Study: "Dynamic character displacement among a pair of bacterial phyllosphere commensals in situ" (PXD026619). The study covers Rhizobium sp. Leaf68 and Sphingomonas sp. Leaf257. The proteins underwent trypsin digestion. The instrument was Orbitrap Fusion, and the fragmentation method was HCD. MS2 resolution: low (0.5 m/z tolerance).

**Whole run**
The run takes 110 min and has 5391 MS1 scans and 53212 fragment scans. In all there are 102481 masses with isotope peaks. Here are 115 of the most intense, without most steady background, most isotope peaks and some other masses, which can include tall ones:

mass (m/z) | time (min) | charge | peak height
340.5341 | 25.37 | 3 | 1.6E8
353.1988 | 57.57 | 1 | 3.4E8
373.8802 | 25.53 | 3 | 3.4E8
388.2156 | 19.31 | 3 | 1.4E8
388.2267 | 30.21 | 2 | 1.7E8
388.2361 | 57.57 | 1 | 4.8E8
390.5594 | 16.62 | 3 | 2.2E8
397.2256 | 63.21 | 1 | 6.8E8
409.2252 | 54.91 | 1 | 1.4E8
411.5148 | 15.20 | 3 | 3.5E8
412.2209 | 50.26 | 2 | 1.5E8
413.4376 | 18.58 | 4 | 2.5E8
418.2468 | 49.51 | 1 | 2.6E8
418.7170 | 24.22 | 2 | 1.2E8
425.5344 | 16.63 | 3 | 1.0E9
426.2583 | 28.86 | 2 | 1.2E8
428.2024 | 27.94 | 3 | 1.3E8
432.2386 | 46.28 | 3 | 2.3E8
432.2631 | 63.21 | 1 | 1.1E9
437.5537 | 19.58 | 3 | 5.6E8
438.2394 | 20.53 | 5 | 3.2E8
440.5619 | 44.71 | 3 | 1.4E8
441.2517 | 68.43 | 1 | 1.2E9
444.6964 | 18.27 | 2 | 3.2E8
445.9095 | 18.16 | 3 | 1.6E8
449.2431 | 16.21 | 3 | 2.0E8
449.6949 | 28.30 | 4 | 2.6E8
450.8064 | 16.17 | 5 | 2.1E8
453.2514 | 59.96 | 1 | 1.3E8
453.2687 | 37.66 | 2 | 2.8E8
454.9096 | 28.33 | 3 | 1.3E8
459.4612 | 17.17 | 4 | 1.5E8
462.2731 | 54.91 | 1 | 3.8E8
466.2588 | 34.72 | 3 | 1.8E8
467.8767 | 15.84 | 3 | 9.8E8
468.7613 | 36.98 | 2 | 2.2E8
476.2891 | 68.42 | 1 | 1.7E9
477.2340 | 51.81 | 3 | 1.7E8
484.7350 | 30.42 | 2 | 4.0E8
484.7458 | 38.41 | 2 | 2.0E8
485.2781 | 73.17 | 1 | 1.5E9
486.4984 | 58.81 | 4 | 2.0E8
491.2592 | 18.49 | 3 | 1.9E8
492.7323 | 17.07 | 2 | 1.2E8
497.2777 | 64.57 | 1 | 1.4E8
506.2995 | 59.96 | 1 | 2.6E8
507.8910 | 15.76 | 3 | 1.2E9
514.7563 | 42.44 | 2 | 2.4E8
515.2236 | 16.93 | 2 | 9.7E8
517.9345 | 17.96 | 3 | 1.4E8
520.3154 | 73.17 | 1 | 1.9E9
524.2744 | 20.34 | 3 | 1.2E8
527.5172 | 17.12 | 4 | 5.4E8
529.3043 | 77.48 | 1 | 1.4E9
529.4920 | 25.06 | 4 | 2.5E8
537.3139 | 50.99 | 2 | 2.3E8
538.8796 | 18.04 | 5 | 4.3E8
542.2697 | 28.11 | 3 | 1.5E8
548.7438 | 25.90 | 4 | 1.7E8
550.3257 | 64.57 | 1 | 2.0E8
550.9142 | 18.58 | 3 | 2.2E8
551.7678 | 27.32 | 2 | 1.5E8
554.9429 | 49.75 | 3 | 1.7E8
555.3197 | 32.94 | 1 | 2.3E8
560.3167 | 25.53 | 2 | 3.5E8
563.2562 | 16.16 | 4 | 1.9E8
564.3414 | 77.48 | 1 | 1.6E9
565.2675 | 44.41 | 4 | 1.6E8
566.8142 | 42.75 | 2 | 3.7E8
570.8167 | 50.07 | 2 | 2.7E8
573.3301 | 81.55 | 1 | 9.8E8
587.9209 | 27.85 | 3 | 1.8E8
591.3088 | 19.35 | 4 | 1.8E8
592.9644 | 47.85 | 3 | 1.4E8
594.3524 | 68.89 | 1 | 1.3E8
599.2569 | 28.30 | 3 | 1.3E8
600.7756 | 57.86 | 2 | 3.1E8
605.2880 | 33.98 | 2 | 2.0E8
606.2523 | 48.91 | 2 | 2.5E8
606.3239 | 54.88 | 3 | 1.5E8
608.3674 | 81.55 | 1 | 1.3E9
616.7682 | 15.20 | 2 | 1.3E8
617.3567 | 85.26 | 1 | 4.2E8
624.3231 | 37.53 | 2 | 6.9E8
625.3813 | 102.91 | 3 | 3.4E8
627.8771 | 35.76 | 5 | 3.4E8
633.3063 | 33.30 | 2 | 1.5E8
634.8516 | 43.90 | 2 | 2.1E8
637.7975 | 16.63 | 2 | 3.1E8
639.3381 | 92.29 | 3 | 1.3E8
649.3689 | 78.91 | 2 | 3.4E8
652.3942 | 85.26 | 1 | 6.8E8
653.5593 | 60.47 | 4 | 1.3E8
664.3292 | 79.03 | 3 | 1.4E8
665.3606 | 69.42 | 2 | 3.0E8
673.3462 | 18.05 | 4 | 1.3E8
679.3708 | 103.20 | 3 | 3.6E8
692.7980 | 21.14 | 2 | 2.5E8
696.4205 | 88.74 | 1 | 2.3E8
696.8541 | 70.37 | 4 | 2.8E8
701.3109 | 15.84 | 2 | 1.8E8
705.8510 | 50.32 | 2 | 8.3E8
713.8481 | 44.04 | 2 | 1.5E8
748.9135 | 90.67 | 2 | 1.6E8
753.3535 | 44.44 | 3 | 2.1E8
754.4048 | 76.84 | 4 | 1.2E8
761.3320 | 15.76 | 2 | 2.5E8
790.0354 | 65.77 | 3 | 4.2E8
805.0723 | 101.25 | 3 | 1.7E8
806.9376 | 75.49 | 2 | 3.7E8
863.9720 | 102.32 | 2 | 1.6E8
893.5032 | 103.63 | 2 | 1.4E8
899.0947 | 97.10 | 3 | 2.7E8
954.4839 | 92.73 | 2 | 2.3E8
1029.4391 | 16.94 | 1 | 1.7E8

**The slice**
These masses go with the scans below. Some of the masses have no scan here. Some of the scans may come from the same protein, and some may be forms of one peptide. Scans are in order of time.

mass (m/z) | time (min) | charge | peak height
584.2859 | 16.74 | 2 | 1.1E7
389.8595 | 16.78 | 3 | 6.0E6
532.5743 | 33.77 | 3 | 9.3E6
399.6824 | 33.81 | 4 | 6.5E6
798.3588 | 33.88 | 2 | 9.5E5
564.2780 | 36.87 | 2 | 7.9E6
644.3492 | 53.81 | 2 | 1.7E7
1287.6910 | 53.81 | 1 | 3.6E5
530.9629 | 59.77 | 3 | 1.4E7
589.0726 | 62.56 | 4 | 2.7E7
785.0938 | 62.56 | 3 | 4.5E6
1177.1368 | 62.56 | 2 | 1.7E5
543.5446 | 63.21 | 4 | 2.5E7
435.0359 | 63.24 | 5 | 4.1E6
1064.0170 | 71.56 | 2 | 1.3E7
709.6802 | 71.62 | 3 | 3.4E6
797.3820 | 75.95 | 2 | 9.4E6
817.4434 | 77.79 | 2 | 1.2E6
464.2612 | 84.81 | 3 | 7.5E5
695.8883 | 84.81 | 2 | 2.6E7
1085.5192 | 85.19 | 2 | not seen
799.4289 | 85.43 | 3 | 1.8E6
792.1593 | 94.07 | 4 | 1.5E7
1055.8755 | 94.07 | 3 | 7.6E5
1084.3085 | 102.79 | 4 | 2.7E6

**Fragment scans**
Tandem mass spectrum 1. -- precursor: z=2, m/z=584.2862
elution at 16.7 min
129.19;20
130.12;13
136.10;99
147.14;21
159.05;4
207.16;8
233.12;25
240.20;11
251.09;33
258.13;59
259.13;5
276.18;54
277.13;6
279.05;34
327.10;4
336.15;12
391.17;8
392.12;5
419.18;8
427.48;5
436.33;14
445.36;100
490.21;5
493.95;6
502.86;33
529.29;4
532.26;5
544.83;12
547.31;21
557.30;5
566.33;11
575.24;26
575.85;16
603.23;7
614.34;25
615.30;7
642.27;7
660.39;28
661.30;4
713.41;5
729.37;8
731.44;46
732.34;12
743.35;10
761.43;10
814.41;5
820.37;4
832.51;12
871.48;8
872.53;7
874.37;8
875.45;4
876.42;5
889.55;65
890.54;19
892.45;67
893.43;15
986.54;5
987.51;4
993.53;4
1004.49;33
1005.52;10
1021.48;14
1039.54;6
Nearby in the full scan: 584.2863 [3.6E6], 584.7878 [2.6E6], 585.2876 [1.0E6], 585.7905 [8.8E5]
Interpretation: YDGTAIRDEK (99%)
Peak annotations: 147.14 is y1+ | 276.18 is y2+ | 391.17 is y3+ | 547.31 is y4+ | 660.39 is y5+ | 731.44 is y6+ | 832.51 is y7+ | 889.55 is y8+ | 445.36 is y8++ | 1004.49 is y9+ | 502.86 is y9++ | 279.05 is b2+ | 336.15 is b3+ | 892.45 is b8+ | 1021.48 is b9+ | 129.19 is y1-H2O+ | 258.13 is y2-H2O+ | 529.29 is y4-H2O+ | 713.41 is y6-H2O+ | 814.41 is y7-H2O+ | 871.48 is y8-H2O+ | 436.33 is y8-H2O++ | 986.54 is y9-H2O+ | 419.18 is b4-H2O+ | 490.21 is b5-H2O+ | 603.23 is b6-H2O+ | 874.37 is b8-H2O+ | 251.09 is a2+ | 993.53 is a9+ | 575.24 is prec-H2O++ | 661.30 is y5+ iso1 | 732.34 is y6+ iso1 | 890.54 is y8+ iso1 | 893.43 is b8+ iso1 | 1005.52 is y9+ iso1

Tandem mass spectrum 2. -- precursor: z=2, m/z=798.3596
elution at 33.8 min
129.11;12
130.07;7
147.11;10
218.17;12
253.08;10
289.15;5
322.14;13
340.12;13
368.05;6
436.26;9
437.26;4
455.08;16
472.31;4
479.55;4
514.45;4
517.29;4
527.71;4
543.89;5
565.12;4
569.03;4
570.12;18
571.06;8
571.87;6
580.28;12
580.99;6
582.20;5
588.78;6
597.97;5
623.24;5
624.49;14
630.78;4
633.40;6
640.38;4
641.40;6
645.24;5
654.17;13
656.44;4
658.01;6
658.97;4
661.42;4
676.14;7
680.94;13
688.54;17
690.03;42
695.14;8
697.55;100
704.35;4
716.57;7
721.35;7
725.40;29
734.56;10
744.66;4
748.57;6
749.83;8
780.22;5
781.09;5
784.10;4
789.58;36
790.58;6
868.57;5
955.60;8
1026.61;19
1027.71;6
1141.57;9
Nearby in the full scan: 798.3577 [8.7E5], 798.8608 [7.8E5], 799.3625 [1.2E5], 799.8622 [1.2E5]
Interpretation: SDHDDASFREFAAK (99%)
Peak annotations: 147.11 is y1+ | 218.17 is y2+ | 289.15 is y3+ | 436.26 is y4+ | 721.35 is y6+ | 868.57 is y7+ | 955.60 is y8+ | 1026.61 is y9+ | 1141.57 is y10+ | 697.55 is y12++ | 340.12 is b3+ | 455.08 is b4+ | 570.12 is b5+ | 690.03 is b12++ | 725.40 is b13++ | 129.11 is y1-H2O+ | 704.35 is y6-NH3+ | 688.54 is y12-H2O++ | 322.14 is b3-H2O+ | 623.24 is b6-H2O+ | 789.58 is prec-H2O++ | 571.06 is b5+ iso1 | 1027.71 is y9+ iso1

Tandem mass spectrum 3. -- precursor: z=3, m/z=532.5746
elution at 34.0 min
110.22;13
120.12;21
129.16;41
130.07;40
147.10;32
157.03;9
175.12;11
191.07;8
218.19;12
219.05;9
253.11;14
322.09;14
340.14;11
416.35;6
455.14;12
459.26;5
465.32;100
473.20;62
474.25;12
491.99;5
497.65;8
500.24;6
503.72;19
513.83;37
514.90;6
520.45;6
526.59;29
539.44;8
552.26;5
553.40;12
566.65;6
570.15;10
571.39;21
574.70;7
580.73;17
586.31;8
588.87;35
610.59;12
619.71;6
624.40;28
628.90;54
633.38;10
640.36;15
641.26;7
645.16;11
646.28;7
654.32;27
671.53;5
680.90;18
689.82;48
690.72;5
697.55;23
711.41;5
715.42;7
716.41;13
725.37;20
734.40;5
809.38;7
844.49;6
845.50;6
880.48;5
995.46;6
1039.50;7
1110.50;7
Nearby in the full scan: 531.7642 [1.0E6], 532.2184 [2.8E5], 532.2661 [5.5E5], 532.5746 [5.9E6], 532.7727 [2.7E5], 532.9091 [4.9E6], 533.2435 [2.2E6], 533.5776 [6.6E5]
The same neutral mass as scan 2, at another charge and at about the same time. The peaks in common include scan 2's b3+, b4+, b5+, b12++, b13++, y1+, y2+ and y12++.
Interpretation: SDHDDASFREFAAK (99%)
Peak annotations: 147.10 is y1+ | 218.19 is y2+ | 513.83 is y9++ | 571.39 is y10++ | 628.90 is y11++ | 697.55 is y12++ | 465.32 is y12+++ | 503.72 is y13+++ | 340.14 is b3+ | 455.14 is b4+ | 570.15 is b5+ | 580.73 is b10++ | 654.32 is b11++ | 689.82 is b12++ | 725.37 is b13++ | 129.16 is y1-H2O+ | 322.09 is b3-H2O+ | 552.26 is b5-H2O+ | 645.16 is b11-H2O++ | 680.90 is b12-H2O++ | 716.41 is b13-H2O++ | 175.12 is a2+ | 526.59 is prec-H2O+++ | 110.22 is H immonium | 120.12 is F immonium

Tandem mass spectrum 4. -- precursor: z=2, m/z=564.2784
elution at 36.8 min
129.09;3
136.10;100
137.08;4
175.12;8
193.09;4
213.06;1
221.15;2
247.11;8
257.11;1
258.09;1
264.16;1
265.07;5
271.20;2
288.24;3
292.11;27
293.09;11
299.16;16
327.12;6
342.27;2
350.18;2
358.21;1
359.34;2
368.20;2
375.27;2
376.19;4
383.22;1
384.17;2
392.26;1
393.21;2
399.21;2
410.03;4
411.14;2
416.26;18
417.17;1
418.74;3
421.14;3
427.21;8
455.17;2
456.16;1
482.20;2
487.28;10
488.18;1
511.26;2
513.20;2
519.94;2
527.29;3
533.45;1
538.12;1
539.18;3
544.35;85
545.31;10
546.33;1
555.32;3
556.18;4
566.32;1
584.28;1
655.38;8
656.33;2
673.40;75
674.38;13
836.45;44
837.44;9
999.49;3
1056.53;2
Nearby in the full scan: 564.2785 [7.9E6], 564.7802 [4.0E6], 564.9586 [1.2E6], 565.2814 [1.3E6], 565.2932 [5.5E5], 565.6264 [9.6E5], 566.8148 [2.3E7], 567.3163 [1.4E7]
Interpretation: AGYYEGAGALR (99%)
Peak annotations: 175.12 is y1+ | 288.24 is y2+ | 359.34 is y3+ | 416.26 is y4+ | 487.28 is y5+ | 544.35 is y6+ | 673.40 is y7+ | 836.45 is y8+ | 418.74 is y8++ | 999.49 is y9+ | 129.09 is b2+ | 292.11 is b3+ | 584.28 is b5+ | 527.29 is y6-NH3+ | 655.38 is y7-H2O+ | 427.21 is a4+ | 555.32 is prec-H2O++ | 136.10 is Y immonium | 417.17 is y4+ iso1 | 488.18 is y5+ iso1 | 545.31 is y6+ iso1 | 674.38 is y7+ iso1 | 837.44 is y8+ iso1

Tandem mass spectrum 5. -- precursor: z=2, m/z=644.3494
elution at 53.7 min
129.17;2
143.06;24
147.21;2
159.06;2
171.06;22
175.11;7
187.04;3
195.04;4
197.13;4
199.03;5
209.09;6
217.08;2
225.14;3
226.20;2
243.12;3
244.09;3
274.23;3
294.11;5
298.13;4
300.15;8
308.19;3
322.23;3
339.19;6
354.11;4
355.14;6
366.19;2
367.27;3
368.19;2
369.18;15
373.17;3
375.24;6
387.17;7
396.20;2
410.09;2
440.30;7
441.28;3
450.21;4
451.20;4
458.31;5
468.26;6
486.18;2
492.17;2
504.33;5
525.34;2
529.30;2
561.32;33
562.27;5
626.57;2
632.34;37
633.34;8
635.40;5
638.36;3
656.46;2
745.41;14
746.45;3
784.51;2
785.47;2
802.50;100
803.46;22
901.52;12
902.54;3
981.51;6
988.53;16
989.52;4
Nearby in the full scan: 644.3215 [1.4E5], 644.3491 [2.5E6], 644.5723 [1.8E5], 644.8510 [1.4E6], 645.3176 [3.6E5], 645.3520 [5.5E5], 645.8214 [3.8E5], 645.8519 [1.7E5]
Interpretation: GLESVGLAGETVR (99%)
Peak annotations: 175.11 is y1+ | 274.23 is y2+ | 375.24 is y3+ | 504.33 is y4+ | 561.32 is y5+ | 632.34 is y6+ | 745.41 is y7+ | 373.17 is y7++ | 802.50 is y8+ | 901.52 is y9+ | 988.53 is y10+ | 171.06 is b2+ | 300.15 is b3+ | 387.17 is b4+ | 656.46 is b7+ | 369.18 is b4-H2O+ | 468.26 is b5-H2O+ | 525.34 is b6-H2O+ | 638.36 is b7-H2O+ | 143.06 is a2+ | 458.31 is a5+ | 562.27 is y5+ iso1 | 633.34 is y6+ iso1 | 746.45 is y7+ iso1 | 803.46 is y8+ iso1 | 902.54 is y9+ iso1 | 989.52 is y10+ iso1

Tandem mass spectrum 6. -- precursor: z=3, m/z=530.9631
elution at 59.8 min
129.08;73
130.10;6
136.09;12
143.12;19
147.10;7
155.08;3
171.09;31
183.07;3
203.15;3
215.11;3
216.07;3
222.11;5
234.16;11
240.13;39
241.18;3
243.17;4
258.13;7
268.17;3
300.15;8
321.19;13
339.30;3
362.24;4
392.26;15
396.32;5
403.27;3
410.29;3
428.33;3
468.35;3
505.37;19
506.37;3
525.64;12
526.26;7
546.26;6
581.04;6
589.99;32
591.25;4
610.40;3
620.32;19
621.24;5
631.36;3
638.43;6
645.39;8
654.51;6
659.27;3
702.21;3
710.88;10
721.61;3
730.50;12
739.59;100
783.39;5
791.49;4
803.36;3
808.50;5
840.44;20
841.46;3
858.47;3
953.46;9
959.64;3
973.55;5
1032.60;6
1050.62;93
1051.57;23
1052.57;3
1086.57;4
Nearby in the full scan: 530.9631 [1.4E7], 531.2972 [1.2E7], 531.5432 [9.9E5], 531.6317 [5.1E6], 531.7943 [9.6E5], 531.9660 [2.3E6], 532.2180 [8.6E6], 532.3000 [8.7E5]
Interpretation: IGLEKPLGYDLASSK (99%)
Peak annotations: 147.10 is y1+ | 234.16 is y2+ | 321.19 is y3+ | 392.26 is y4+ | 505.37 is y5+ | 620.32 is y6+ | 783.39 is y7+ | 840.44 is y8+ | 953.46 is y9+ | 1050.62 is y10+ | 589.99 is y11++ | 654.51 is y12++ | 710.88 is y13++ | 739.59 is y14++ | 171.09 is b2+ | 638.43 is b6+ | 808.50 is b8+ | 1086.57 is b10+ | 129.08 is y1-H2O+ | 1032.60 is y10-H2O+ | 645.39 is y12-H2O++ | 730.50 is y14-H2O++ | 791.49 is b8-NH3+ | 143.12 is a2+ | 610.40 is a6+ | 136.09 is Y immonium | 506.37 is y5+ iso1 | 621.24 is y6+ iso1 | 841.46 is y8+ iso1 | 1051.57 is y10+ iso1

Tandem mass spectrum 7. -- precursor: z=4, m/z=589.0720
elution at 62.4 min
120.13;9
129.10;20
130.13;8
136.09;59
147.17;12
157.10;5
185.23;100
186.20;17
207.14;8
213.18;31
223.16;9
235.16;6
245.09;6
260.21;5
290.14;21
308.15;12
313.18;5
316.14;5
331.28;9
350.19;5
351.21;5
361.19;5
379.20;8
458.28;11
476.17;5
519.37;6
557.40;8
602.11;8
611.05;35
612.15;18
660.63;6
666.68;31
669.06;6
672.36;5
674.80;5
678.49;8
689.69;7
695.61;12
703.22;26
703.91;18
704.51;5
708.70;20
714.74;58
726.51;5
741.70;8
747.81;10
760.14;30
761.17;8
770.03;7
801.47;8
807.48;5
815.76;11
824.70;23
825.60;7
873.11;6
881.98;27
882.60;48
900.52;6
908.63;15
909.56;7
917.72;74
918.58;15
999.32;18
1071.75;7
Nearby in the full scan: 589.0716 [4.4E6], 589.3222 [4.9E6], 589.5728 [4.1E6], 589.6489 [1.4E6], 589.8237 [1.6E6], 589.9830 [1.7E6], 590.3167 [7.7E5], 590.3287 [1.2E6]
Interpretation: IVGSYADELGKPSKTETFVAIK (99%)
Peak annotations: 147.17 is y1+ | 260.21 is y2+ | 331.28 is y3+ | 678.49 is y6+ | 807.48 is y7+ | 908.63 is y8+ | 611.05 is y11++ | 703.22 is y13++ | 760.14 is y14++ | 824.70 is y15++ | 881.98 is y16++ | 917.72 is y17++ | 999.32 is y18++ | 666.68 is y18+++ | 695.61 is y19+++ | 747.81 is y21+++ | 213.18 is b2+ | 129.10 is y1-H2O+ | 313.18 is y3-H2O+ | 602.11 is y11-H2O++ | 185.23 is a2+ | 714.74 is y20+++ or b14-H2O++ | 120.13 is F immonium | 136.09 is Y immonium | 909.56 is y8+ iso1

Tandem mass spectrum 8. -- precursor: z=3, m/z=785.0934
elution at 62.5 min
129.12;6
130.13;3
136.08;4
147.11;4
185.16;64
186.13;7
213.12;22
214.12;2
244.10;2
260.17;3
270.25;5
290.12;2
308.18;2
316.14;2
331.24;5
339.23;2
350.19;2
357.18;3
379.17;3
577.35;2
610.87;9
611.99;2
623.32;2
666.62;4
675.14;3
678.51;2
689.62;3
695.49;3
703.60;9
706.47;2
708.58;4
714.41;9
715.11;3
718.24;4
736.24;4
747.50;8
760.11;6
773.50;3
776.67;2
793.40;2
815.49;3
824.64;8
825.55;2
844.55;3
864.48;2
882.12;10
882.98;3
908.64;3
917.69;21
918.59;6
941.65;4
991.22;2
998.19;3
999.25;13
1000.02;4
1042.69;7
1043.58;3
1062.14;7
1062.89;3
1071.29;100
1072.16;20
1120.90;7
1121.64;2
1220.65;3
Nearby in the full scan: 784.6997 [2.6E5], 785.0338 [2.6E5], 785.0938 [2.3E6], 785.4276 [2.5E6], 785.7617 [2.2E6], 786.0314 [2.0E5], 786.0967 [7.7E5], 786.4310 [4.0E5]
The same neutral mass as scan 7, at another charge and at about the same time. The peaks in common include scan 7's y6+, y11++, y13++, y14++, y15++, y16++, y17++ and y18++.
Interpretation: IVGSYADELGKPSKTETFVAIK (99%)
Peak annotations: 147.11 is y1+ | 260.17 is y2+ | 331.24 is y3+ | 577.35 is y5+ | 678.51 is y6+ | 1220.65 is y11+ | 610.87 is y11++ | 703.60 is y13++ | 760.11 is y14++ | 824.64 is y15++ | 882.12 is y16++ | 917.69 is y17++ | 999.25 is y18++ | 1042.69 is y19++ | 1071.29 is y20++ | 213.12 is b2+ | 270.25 is b3+ | 357.18 is b4+ | 706.47 is b7+ | 129.12 is y1-H2O+ | 339.23 is b4-H2O+ | 185.16 is a2+ | 714.41 is b14-H2O++ or y20+++ | 136.08 is Y immonium

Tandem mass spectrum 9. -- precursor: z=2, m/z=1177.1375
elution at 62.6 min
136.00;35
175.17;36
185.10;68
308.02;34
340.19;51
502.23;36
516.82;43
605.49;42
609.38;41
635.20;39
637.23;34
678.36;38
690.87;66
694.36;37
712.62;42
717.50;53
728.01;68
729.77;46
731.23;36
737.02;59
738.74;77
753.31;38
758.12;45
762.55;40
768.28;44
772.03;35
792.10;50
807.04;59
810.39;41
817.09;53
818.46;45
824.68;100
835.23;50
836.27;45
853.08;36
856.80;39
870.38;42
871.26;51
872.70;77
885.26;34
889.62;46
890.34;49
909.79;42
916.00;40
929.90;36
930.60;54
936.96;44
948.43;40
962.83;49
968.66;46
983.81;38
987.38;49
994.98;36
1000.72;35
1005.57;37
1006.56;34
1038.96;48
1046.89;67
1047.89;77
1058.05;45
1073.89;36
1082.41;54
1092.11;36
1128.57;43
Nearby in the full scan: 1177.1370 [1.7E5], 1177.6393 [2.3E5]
Interpretation: IVGSYADELGKPSKTETFVAIK (90%)
Peak annotations: 678.36 is y6+ | 824.68 is y15++ | 835.23 is b8+ | 948.43 is b9+ | 1005.57 is b10+ | 502.23 is b5-H2O+ | 185.10 is a2+ | 136.00 is Y immonium

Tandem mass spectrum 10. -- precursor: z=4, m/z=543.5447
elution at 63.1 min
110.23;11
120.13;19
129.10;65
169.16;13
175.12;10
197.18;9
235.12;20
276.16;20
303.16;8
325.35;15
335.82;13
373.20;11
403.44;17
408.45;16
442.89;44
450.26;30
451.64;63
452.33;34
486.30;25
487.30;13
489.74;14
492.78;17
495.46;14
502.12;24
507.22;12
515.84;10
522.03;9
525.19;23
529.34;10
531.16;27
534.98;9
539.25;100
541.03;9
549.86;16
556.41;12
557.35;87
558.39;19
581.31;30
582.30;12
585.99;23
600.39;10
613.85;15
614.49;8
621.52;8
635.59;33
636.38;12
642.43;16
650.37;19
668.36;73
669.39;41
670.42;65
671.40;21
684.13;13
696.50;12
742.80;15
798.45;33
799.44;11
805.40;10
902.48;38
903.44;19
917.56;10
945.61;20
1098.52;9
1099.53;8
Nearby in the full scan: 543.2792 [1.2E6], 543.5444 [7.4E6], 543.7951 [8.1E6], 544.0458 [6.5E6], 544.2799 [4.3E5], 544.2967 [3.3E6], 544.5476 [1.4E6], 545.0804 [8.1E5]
Interpretation: RSEIAIQFKPVPHSMFAGR (99%)
Peak annotations: 175.12 is y1+ | 303.16 is y3+ | 450.26 is y4+ | 581.31 is y5+ | 668.36 is y6+ | 805.40 is y7+ | 403.44 is y7++ | 902.48 is y8+ | 1098.52 is y10+ | 549.86 is y10++ | 613.85 is y11++ | 373.20 is b3+ | 486.30 is b4+ | 557.35 is b5+ | 670.42 is b6+ | 335.82 is b6++ | 798.45 is b7+ | 945.61 is b8+ | 585.99 is b10++ | 635.59 is b11++ | 684.13 is b12++ | 650.37 is y6-H2O+ | 129.10 is a1+ | 642.43 is a6+ | 917.56 is a8+ | 110.23 is H immonium | 120.13 is F immonium | 558.39 is b5+ iso1 | 582.30 is y5+ iso1 | 669.39 is y6+ iso1 | 671.40 is b6+ iso1 | 799.44 is b7+ iso1 | 903.44 is y8+ iso1 | 1099.53 is y10+ iso1

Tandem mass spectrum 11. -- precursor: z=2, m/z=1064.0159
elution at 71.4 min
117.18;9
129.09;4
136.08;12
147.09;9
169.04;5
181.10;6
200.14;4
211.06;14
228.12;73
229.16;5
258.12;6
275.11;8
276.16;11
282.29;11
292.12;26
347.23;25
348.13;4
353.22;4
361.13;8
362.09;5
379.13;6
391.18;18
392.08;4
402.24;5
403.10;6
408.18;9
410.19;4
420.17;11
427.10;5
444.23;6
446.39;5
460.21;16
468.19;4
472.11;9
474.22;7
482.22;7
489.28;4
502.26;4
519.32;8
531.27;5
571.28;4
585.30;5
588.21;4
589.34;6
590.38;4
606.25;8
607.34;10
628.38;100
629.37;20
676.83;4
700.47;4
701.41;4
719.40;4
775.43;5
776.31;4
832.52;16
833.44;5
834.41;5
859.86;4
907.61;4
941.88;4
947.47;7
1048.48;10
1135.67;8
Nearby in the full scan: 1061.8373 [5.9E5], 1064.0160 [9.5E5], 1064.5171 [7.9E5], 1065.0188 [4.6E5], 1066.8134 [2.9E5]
Interpretation: VQYQSLDASSTDGFPALAEK (99%)
Peak annotations: 147.09 is y1+ | 276.16 is y2+ | 347.23 is y3+ | 460.21 is y4+ | 531.27 is y5+ | 628.38 is y6+ | 775.43 is y7+ | 832.52 is y8+ | 947.47 is y9+ | 1048.48 is y10+ | 1135.67 is y11+ | 228.12 is b2+ | 391.18 is b3+ | 519.32 is b4+ | 606.25 is b5+ | 719.40 is b6+ | 834.41 is b7+ | 129.09 is y1-H2O+ | 258.12 is y2-H2O+ | 211.06 is b2-NH3+ | 502.26 is b4-NH3+ | 588.21 is b5-H2O+ | 589.34 is b5-NH3+ | 701.41 is b6-H2O+ | 200.14 is a2+ | 136.08 is Y immonium | 392.08 is b3+ iso1 | 629.37 is y6+ iso1 | 833.44 is y8+ iso1

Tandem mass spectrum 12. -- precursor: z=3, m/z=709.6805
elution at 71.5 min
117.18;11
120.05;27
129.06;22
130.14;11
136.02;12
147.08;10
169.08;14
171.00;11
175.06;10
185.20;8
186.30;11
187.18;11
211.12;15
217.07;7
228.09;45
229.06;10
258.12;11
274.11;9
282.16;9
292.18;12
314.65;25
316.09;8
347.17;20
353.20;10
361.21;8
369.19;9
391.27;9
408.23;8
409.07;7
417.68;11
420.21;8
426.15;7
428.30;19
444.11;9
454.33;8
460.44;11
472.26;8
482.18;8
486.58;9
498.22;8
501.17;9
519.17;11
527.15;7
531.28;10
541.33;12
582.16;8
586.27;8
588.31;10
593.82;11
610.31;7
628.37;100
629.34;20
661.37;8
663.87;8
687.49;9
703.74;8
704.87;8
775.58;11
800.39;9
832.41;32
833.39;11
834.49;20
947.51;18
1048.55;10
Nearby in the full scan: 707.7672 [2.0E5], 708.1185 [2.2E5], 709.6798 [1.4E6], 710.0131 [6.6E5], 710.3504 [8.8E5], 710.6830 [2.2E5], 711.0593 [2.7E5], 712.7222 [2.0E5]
Same neutral mass as scan 11, at another charge and at about the same time. Recurring here: that scan's y3+, y4+, y5+, y6+, y7+, y8+, y9+ and y10+.
Interpretation: VQYQSLDASSTDGFPALAEK (99%)
Peak annotations: 147.08 is y1+ | 347.17 is y3+ | 460.44 is y4+ | 531.28 is y5+ | 628.37 is y6+ | 314.65 is y6++ | 775.58 is y7+ | 832.41 is y8+ | 947.51 is y9+ | 1048.55 is y10+ | 704.87 is y14++ | 228.09 is b2+ | 391.27 is b3+ | 519.17 is b4+ | 129.06 is y1-H2O+ | 258.12 is y2-H2O+ | 610.31 is y6-H2O+ | 211.12 is b2-NH3+ | 501.17 is b4-H2O+ | 588.31 is b5-H2O+ | 834.49 is b7+ or b16++ | 703.74 is prec-H2O+++ | 120.05 is F immonium | 136.02 is Y immonium | 629.34 is y6+ iso1 | 833.39 is y8+ iso1

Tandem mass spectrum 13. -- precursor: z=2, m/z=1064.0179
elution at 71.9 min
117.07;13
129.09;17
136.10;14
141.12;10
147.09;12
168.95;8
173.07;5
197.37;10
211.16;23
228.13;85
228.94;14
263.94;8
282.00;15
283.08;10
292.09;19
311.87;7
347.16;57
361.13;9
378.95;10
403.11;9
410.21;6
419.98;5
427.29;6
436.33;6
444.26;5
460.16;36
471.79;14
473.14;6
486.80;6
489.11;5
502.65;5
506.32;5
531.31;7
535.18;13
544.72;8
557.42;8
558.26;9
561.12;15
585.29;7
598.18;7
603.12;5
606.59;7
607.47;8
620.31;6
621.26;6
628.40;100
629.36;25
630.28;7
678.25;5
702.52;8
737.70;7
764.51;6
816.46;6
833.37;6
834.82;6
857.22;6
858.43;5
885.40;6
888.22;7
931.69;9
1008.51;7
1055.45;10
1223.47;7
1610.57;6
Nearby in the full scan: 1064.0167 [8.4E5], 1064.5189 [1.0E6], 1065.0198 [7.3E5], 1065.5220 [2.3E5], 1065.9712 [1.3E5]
The same neutral mass as scan 12, in a different charge state and at about the same time. Recurring here: that scan's b2+, y1+, y3+, y4+, y5+ and y6+.
Interpretation: VQYQSLDASSTDGFPALAEK (90%)
Peak annotations: 147.09 is y1+ | 347.16 is y3+ | 460.16 is y4+ | 531.31 is y5+ | 628.40 is y6+ | 228.13 is b2+ | 129.09 is y1-H2O+ | 211.16 is b2-NH3+ | 816.46 is b7-H2O+ | 136.10 is Y immonium | 629.36 is y6+ iso1

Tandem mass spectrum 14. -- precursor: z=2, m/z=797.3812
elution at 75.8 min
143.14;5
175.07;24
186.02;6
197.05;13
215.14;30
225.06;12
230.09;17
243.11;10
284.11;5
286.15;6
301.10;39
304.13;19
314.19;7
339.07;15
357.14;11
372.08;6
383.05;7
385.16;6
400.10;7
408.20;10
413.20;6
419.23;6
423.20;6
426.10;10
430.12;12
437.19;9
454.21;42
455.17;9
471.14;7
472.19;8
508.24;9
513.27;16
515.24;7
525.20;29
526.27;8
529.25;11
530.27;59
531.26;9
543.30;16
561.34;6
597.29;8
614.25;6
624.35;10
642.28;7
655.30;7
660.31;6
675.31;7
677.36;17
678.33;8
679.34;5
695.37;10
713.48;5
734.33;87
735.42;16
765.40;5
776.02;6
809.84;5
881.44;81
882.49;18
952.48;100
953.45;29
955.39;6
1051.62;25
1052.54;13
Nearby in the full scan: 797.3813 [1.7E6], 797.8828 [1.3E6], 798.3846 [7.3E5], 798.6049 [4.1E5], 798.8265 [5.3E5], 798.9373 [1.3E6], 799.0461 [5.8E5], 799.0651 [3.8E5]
Interpretation: EINDAVAFGFPEER (99%)
Peak annotations: 175.07 is y1+ | 304.13 is y2+ | 530.27 is y4+ | 677.36 is y5+ | 734.33 is y6+ | 881.44 is y7+ | 952.48 is y8+ | 1051.62 is y9+ | 243.11 is b2+ | 357.14 is b3+ | 472.19 is b4+ | 543.30 is b5+ | 642.28 is b6+ | 713.48 is b7+ | 286.15 is y2-H2O+ | 513.27 is y4-NH3+ | 660.31 is y5-NH3+ | 225.06 is b2-H2O+ | 454.21 is b4-H2O+ | 525.20 is b5-H2O+ | 624.35 is b6-H2O+ | 695.37 is b7-H2O+ | 215.14 is a2+ | 515.24 is a5+ | 614.25 is a6+ | 531.26 is y4+ iso1 | 678.33 is y5+ iso1 | 735.42 is y6+ iso1 | 882.49 is y7+ iso1 | 953.45 is y8+ iso1 | 1052.54 is y9+ iso1

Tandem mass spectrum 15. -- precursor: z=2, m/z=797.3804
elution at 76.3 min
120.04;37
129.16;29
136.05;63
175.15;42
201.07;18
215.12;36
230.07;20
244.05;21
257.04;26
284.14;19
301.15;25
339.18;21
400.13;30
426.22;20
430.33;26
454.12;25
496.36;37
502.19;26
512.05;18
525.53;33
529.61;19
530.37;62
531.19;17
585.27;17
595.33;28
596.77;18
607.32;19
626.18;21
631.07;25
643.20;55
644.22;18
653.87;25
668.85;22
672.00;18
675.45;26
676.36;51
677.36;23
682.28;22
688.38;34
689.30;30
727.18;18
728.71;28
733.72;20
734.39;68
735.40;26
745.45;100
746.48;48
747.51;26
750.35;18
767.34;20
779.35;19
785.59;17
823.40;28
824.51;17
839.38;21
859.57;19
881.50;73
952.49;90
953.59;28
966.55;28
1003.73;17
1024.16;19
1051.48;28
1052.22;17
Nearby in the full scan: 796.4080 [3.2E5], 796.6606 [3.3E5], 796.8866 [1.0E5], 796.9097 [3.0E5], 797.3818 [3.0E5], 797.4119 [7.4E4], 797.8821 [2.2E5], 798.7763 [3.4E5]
Same precursor as scan 14 and at about the same time. The peaks in common include scan 14's y1+, y4+, y5+, y6+, y7+, y8+ and y9+.
Interpretation: EINDAVAFGFPEER (99%)
Peak annotations: 175.15 is y1+ | 530.37 is y4+ | 677.36 is y5+ | 734.39 is y6+ | 881.50 is y7+ | 952.49 is y8+ | 1051.48 is y9+ | 676.36 is y12++ | 339.18 is b3-H2O+ | 215.12 is a2+ | 120.04 is F immonium | 531.19 is y4+ iso1 | 735.40 is y6+ iso1 | 953.59 is y8+ iso1

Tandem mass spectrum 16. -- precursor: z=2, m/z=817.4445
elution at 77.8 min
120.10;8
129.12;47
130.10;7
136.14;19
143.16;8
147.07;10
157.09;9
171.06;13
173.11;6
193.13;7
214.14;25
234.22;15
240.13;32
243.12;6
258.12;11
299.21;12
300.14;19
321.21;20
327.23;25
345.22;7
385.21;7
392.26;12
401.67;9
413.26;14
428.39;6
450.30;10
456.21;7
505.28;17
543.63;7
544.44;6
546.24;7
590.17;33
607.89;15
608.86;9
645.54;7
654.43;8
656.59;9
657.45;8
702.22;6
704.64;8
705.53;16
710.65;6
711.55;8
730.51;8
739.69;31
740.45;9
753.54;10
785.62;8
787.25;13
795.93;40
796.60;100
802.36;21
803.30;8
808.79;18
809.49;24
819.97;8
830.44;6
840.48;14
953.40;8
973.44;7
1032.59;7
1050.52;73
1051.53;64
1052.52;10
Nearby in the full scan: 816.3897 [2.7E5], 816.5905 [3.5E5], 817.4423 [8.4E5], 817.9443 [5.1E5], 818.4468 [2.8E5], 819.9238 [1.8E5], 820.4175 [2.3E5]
Against scan 6, the neutral mass is about 43.01 Da heavier. The peaks in common include scan 6's y4+, y5+, y8+, y9+, y10+, y11++, y12++ and y14++. Moved by the same mass: scan 6's b2+ to 214.14.
Interpretation: [+43.0058]-IGLEKPLGYDLASSK (85%)
Peak annotations: 147.07 is y1+ | 234.22 is y2+ | 321.21 is y3+ | 392.26 is y4+ | 505.28 is y5+ | 840.48 is y8+ | 953.40 is y9+ | 1050.52 is y10+ | 590.17 is y11++ | 654.43 is y12++ | 739.69 is y14++ | 157.09 is b1+ | 214.14 is b2+ | 327.23 is b3+ | 456.21 is b4+ | 1032.59 is y10-H2O+ | 129.12 is a1+ | 299.21 is a3+ | 428.39 is a4+ | 808.79 is prec-H2O++ | 136.14 is Y immonium

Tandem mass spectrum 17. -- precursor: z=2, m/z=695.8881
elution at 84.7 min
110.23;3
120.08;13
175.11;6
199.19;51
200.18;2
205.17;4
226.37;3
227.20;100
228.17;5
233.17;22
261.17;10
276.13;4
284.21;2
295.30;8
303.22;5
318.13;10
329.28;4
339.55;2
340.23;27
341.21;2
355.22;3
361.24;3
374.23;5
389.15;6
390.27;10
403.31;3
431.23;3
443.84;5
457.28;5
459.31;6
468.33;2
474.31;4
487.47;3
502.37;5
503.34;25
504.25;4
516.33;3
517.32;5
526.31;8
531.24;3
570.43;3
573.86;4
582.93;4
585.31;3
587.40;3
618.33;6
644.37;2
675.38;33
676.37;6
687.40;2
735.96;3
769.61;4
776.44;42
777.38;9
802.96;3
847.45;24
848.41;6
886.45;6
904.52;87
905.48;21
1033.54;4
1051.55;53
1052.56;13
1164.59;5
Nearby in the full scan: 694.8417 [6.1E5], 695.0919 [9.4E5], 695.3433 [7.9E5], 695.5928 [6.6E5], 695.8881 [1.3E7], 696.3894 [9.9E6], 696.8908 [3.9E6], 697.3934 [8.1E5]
Interpretation: LLLFGATGDLSQR (99%)
Peak annotations: 175.11 is y1+ | 303.22 is y2+ | 390.27 is y3+ | 503.34 is y4+ | 618.33 is y5+ | 675.38 is y6+ | 776.44 is y7+ | 847.45 is y8+ | 904.52 is y9+ | 1051.55 is y10+ | 1164.59 is y11+ | 582.93 is y11++ | 227.20 is b2+ | 340.23 is b3+ | 487.47 is b4+ | 886.45 is y9-H2O+ | 1033.54 is y10-H2O+ | 199.19 is a2+ | 459.31 is a4+ | 516.33 is a5+ | 587.40 is a6+ | 526.31 is b5-H2O+ or y10++ | 120.08 is F immonium | 504.25 is y4+ iso1 | 676.37 is y6+ iso1 | 777.38 is y7+ iso1 | 848.41 is y8+ iso1 | 905.48 is y9+ iso1 | 1052.56 is y10+ iso1

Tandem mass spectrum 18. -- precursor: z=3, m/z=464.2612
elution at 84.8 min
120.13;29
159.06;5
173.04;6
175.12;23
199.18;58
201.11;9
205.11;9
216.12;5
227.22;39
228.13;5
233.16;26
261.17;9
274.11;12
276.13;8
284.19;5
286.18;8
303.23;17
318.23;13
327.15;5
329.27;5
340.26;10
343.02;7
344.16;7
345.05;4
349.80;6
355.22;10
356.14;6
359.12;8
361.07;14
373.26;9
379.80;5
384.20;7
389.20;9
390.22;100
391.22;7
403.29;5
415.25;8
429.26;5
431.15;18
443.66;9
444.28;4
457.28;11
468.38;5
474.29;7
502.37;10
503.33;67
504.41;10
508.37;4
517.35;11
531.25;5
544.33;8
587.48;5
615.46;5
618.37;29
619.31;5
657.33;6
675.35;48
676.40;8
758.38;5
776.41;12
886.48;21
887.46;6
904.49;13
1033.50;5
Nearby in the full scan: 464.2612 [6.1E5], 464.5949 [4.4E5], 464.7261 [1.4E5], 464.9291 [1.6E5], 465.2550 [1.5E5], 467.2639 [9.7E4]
The same neutral mass as scan 17, in a different charge state and at about the same time. Recurring here: that scan's y1+, y2+, y3+, y4+, y5+, y6+, y7+ and y9+.
Interpretation: LLLFGATGDLSQR (99%)
Peak annotations: 175.12 is y1+ | 303.23 is y2+ | 390.22 is y3+ | 503.33 is y4+ | 618.37 is y5+ | 675.35 is y6+ | 776.41 is y7+ | 904.49 is y9+ | 227.22 is b2+ | 340.26 is b3+ | 544.33 is b5+ | 615.46 is b6+ | 286.18 is y2-NH3+ | 373.26 is y3-NH3+ | 657.33 is y6-H2O+ | 329.27 is y6-H2O++ | 758.38 is y7-H2O+ | 379.80 is y7-H2O++ | 415.25 is y8-H2O++ | 886.48 is y9-H2O+ | 1033.50 is y10-H2O+ | 517.35 is y10-H2O++ | 349.80 is b7-H2O++ | 199.18 is a2+ | 120.13 is F immonium | 391.22 is y3+ iso1 | 504.41 is y4+ iso1 | 619.31 is y5+ iso1 | 676.40 is y6+ iso1

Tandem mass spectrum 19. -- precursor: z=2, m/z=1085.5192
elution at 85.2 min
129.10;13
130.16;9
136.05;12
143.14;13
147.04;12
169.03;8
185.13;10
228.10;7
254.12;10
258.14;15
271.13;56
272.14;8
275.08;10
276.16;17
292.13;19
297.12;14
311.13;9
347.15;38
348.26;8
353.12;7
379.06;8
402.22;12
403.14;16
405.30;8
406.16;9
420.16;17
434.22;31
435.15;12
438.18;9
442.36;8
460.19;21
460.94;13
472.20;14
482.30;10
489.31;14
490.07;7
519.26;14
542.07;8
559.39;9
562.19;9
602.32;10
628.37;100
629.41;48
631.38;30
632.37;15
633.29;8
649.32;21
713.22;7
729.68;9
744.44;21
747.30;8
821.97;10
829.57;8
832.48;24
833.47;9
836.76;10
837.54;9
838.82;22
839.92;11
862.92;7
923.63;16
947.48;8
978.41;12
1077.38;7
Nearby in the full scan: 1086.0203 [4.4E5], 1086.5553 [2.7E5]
Against scan 13, this peptide measures about 43.00 Da heavier. The peaks in common include that scan's y1+, y3+, y4+ and y6+. Moved by the same mass: that scan's b2+ to 271.13.
Interpretation: [+43.0058]-VQYQSLDASSTDGFPALAEK (85%)
Peak annotations: 147.04 is y1+ | 276.16 is y2+ | 347.15 is y3+ | 460.19 is y4+ | 628.37 is y6+ | 832.48 is y8+ | 947.48 is y9+ | 143.14 is b1+ | 271.13 is b2+ | 434.22 is b3+ | 562.19 is b4+ | 649.32 is b5+ | 129.10 is y1-H2O+ | 258.14 is y2-H2O+ | 254.12 is b2-NH3+ | 631.38 is b5-H2O+ | 744.44 is b6-H2O+ | 406.16 is a3+ | 136.05 is Y immonium | 435.15 is b3+ iso1 | 629.41 is y6+ iso1 | 632.37 is b5-H2O+ iso1 | 833.47 is y8+ iso1

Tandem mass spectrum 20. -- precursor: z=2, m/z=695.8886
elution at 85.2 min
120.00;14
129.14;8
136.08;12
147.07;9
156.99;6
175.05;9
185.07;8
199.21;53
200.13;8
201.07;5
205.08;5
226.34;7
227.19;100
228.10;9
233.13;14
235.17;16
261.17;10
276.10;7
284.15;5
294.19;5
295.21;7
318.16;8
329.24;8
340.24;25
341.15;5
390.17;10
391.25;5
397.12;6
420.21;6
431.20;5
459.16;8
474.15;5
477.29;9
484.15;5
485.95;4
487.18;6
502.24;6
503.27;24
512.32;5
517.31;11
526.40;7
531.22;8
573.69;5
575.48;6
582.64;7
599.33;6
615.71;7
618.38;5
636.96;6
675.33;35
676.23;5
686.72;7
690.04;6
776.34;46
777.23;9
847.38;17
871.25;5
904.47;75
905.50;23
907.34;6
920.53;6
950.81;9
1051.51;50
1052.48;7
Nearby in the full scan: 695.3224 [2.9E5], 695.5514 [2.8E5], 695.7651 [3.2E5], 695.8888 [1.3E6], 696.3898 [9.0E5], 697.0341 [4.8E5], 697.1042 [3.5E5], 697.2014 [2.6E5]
Same neutral mass as scan 18, at another charge and at about the same time. The peaks in common include scan 18's b3+, y1+, y3+, y4+, y5+, y6+, y7+ and y9+.
Interpretation: LLLFGATGDLSQR (99%)
Peak annotations: 175.05 is y1+ | 390.17 is y3+ | 503.27 is y4+ | 618.38 is y5+ | 675.33 is y6+ | 776.34 is y7+ | 847.38 is y8+ | 904.47 is y9+ | 1051.51 is y10+ | 227.19 is b2+ | 340.24 is b3+ | 487.18 is b4+ | 156.99 is y1-H2O+ | 517.31 is y10-H2O++ | 199.21 is a2+ | 120.00 is F immonium | 676.23 is y6+ iso1 | 777.23 is y7+ iso1 | 905.50 is y9+ iso1 | 1052.48 is y10+ iso1

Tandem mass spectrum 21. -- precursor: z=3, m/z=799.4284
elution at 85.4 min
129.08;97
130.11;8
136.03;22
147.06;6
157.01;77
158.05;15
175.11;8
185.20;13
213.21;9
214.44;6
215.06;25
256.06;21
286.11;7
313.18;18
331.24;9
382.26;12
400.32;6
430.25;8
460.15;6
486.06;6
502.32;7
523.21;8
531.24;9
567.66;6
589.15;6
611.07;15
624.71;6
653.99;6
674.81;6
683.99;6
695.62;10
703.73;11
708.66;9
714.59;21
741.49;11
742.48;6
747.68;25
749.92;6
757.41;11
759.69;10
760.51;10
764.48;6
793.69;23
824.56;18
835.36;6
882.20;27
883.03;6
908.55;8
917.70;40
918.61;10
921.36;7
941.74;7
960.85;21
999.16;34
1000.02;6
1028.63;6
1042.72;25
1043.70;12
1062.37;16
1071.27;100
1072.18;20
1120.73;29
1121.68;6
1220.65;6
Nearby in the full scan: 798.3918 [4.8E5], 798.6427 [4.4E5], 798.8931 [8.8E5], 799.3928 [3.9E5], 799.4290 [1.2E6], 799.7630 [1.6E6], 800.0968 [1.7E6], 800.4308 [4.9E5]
Compared with scan 7, this peptide measures about 43.00 Da heavier. Recurring here: scan 7's y11++, y14++, y15++, y16++, y17++, y18++, y19+++ and y21+++. Shifted by that mass: scan 7's b2+ to 256.06.
Interpretation: [+43.0058]-IVGSYADELGKPSKTETFVAIK (85%)
Peak annotations: 147.06 is y1+ | 331.24 is y3+ | 430.25 is y4+ | 908.55 is y8+ | 1220.65 is y11+ | 611.07 is y11++ | 674.81 is y12++ | 703.73 is y13++ | 759.69 is y14++ | 824.56 is y15++ | 882.20 is y16++ | 917.70 is y17++ | 999.16 is y18++ | 1042.72 is y19++ | 695.62 is y19+++ | 1071.27 is y20++ | 714.59 is y20+++ | 1120.73 is y21++ | 747.68 is y21+++ | 157.01 is b1+ | 256.06 is b2+ | 400.32 is b4+ | 382.26 is b4-H2O+ | 129.08 is a1+ or y1-H2O+ | 313.18 is b3+ or y3-H2O+ | 793.69 is prec-H2O+++ | 136.03 is Y immonium

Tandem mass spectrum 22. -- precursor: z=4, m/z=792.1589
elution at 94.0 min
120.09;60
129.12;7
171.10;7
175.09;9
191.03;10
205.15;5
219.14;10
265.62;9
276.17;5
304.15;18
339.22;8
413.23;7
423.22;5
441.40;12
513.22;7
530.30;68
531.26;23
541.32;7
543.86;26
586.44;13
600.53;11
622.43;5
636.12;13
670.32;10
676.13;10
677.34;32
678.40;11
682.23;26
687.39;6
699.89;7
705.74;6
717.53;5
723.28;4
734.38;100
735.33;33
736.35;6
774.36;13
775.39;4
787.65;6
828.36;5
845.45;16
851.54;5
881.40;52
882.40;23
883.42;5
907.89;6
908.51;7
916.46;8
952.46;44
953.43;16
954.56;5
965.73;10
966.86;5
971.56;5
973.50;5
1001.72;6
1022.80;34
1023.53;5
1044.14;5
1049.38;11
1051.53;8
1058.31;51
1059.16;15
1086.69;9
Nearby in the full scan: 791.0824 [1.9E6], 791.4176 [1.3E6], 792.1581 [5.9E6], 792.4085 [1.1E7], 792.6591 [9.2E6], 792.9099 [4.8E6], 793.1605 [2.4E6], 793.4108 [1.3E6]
Compared with scan 14, the neutral mass is about 1571.86 Da heavier. Shared peaks include scan 14's y1+, y2+, y4+, y5+, y6+, y7+, y8+ and y9+.
Interpretation: IGLEKPLGYDLASSKEINDAVAFGFPEER (99%)
Peak annotations: 175.09 is y1+ | 304.15 is y2+ | 530.30 is y4+ | 265.62 is y4++ | 677.34 is y5+ | 339.22 is y5++ | 734.38 is y6+ | 881.40 is y7+ | 441.40 is y7++ | 952.46 is y8+ | 1051.53 is y9+ | 171.10 is b2+ | 413.23 is b4+ | 541.32 is b5+ | 971.56 is b9+ | 1086.69 is b10+ | 543.86 is b10++ | 600.53 is b11++ | 636.12 is b12++ | 851.54 is b16++ | 1022.80 is b19++ | 682.23 is b19+++ | 1058.31 is b20++ | 513.22 is y4-NH3+ | 120.09 is F immonium | 531.26 is y4+ iso1 | 678.40 is y5+ iso1 | 735.33 is y6+ iso1 | 882.40 is y7+ iso1 | 953.43 is y8+ iso1

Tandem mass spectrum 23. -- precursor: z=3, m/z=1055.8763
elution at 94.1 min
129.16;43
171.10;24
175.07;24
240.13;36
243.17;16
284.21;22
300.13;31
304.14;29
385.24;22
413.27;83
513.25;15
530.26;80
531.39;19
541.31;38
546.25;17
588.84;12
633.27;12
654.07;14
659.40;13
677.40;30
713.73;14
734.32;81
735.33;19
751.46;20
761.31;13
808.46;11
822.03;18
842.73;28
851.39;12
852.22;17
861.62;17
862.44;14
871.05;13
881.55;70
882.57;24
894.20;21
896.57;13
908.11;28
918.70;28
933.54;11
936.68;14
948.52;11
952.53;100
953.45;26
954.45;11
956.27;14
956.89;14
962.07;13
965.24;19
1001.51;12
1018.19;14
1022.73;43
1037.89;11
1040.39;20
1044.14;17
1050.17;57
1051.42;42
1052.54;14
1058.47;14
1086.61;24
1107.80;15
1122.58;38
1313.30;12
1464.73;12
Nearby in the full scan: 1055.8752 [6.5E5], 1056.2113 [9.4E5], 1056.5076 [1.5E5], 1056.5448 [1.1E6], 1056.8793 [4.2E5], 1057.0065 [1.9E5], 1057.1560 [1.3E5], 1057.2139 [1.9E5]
Same neutral mass as scan 22, in a different charge state and at about the same time. The peaks in common include scan 22's y1+, y2+, y4+, y5+, y6+, y7+, y8+ and y9+.
Interpretation: IGLEKPLGYDLASSKEINDAVAFGFPEER (99%)
Peak annotations: 175.07 is y1+ | 304.14 is y2+ | 530.26 is y4+ | 677.40 is y5+ | 734.32 is y6+ | 881.55 is y7+ | 952.53 is y8+ | 1051.42 is y9+ | 1122.58 is y10+ | 1464.73 is y13+ | 861.62 is y15++ | 948.52 is y17++ | 1040.39 is y19++ | 1313.30 is y24++ | 918.70 is y25+++ | 171.10 is b2+ | 284.21 is b3+ | 413.27 is b4+ | 541.31 is b5+ | 751.46 is b7+ | 808.46 is b8+ | 1086.61 is b10+ | 851.39 is b16++ | 908.11 is b17++ | 965.24 is b18++ | 1022.73 is b19++ | 1107.80 is b21++ | 513.25 is y4-NH3+ | 659.40 is y5-H2O+ | 385.24 is a4+ | 1050.17 is prec-H2O+++ | 531.39 is y4+ iso1 | 735.33 is y6+ iso1 | 882.57 is y7+ iso1 | 953.45 is y8+ iso1 | 1052.54 is y9+ iso1

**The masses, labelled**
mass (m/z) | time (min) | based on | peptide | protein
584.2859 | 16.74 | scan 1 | YDGTAIRDEK | zwf
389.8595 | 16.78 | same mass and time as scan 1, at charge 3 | YDGTAIRDEK | zwf
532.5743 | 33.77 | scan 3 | SDHDDASFREFAAK | zwf
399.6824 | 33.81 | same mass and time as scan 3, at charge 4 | SDHDDASFREFAAK | zwf
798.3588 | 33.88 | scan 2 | SDHDDASFREFAAK | zwf
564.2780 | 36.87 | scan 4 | AGYYEGAGALR | zwf
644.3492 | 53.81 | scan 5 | GLESVGLAGETVR | zwf
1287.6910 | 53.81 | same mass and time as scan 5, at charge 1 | GLESVGLAGETVR | zwf
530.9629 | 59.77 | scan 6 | IGLEKPLGYDLASSK | zwf
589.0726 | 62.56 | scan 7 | IVGSYADELGKPSKTETFVAIK | zwf
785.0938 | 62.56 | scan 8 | IVGSYADELGKPSKTETFVAIK | zwf
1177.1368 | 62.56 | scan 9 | IVGSYADELGKPSKTETFVAIK | zwf
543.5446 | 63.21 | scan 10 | RSEIAIQFKPVPHSMFAGR | zwf
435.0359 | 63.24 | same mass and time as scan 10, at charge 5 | RSEIAIQFKPVPHSMFAGR | zwf
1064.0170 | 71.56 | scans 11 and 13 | VQYQSLDASSTDGFPALAEK | zwf
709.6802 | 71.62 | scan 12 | VQYQSLDASSTDGFPALAEK | zwf
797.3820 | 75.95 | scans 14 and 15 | EINDAVAFGFPEER | zwf
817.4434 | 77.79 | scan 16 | [+43.0058]-IGLEKPLGYDLASSK | zwf
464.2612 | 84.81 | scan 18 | LLLFGATGDLSQR | zwf
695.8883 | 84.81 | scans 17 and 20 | LLLFGATGDLSQR | zwf
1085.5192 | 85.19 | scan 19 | [+43.0058]-VQYQSLDASSTDGFPALAEK | zwf
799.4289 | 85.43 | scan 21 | [+43.0058]-IVGSYADELGKPSKTETFVAIK | zwf
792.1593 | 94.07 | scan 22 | IGLEKPLGYDLASSKEINDAVAFGFPEER | zwf
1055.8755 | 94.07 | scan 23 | IGLEKPLGYDLASSKEINDAVAFGFPEER | zwf
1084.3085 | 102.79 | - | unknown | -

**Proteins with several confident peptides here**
- Scans 1, 2, 3, 4, 5, 6, 7, 8, 9, 10, 11, 12, 13, 14, 15, 16, 17, 18, 19, 20, 21, 22 and 23: 11 peptides of Glucose-6-phosphate 1-dehydrogenase (zwf, A0A7Y7UQL4, Sphingomonas sanguinis). These scans cover residues 9-21, 48-61, 84-103, 128-169, 221-231, 253-262, 295-316 and 341-359 of its 487 residues.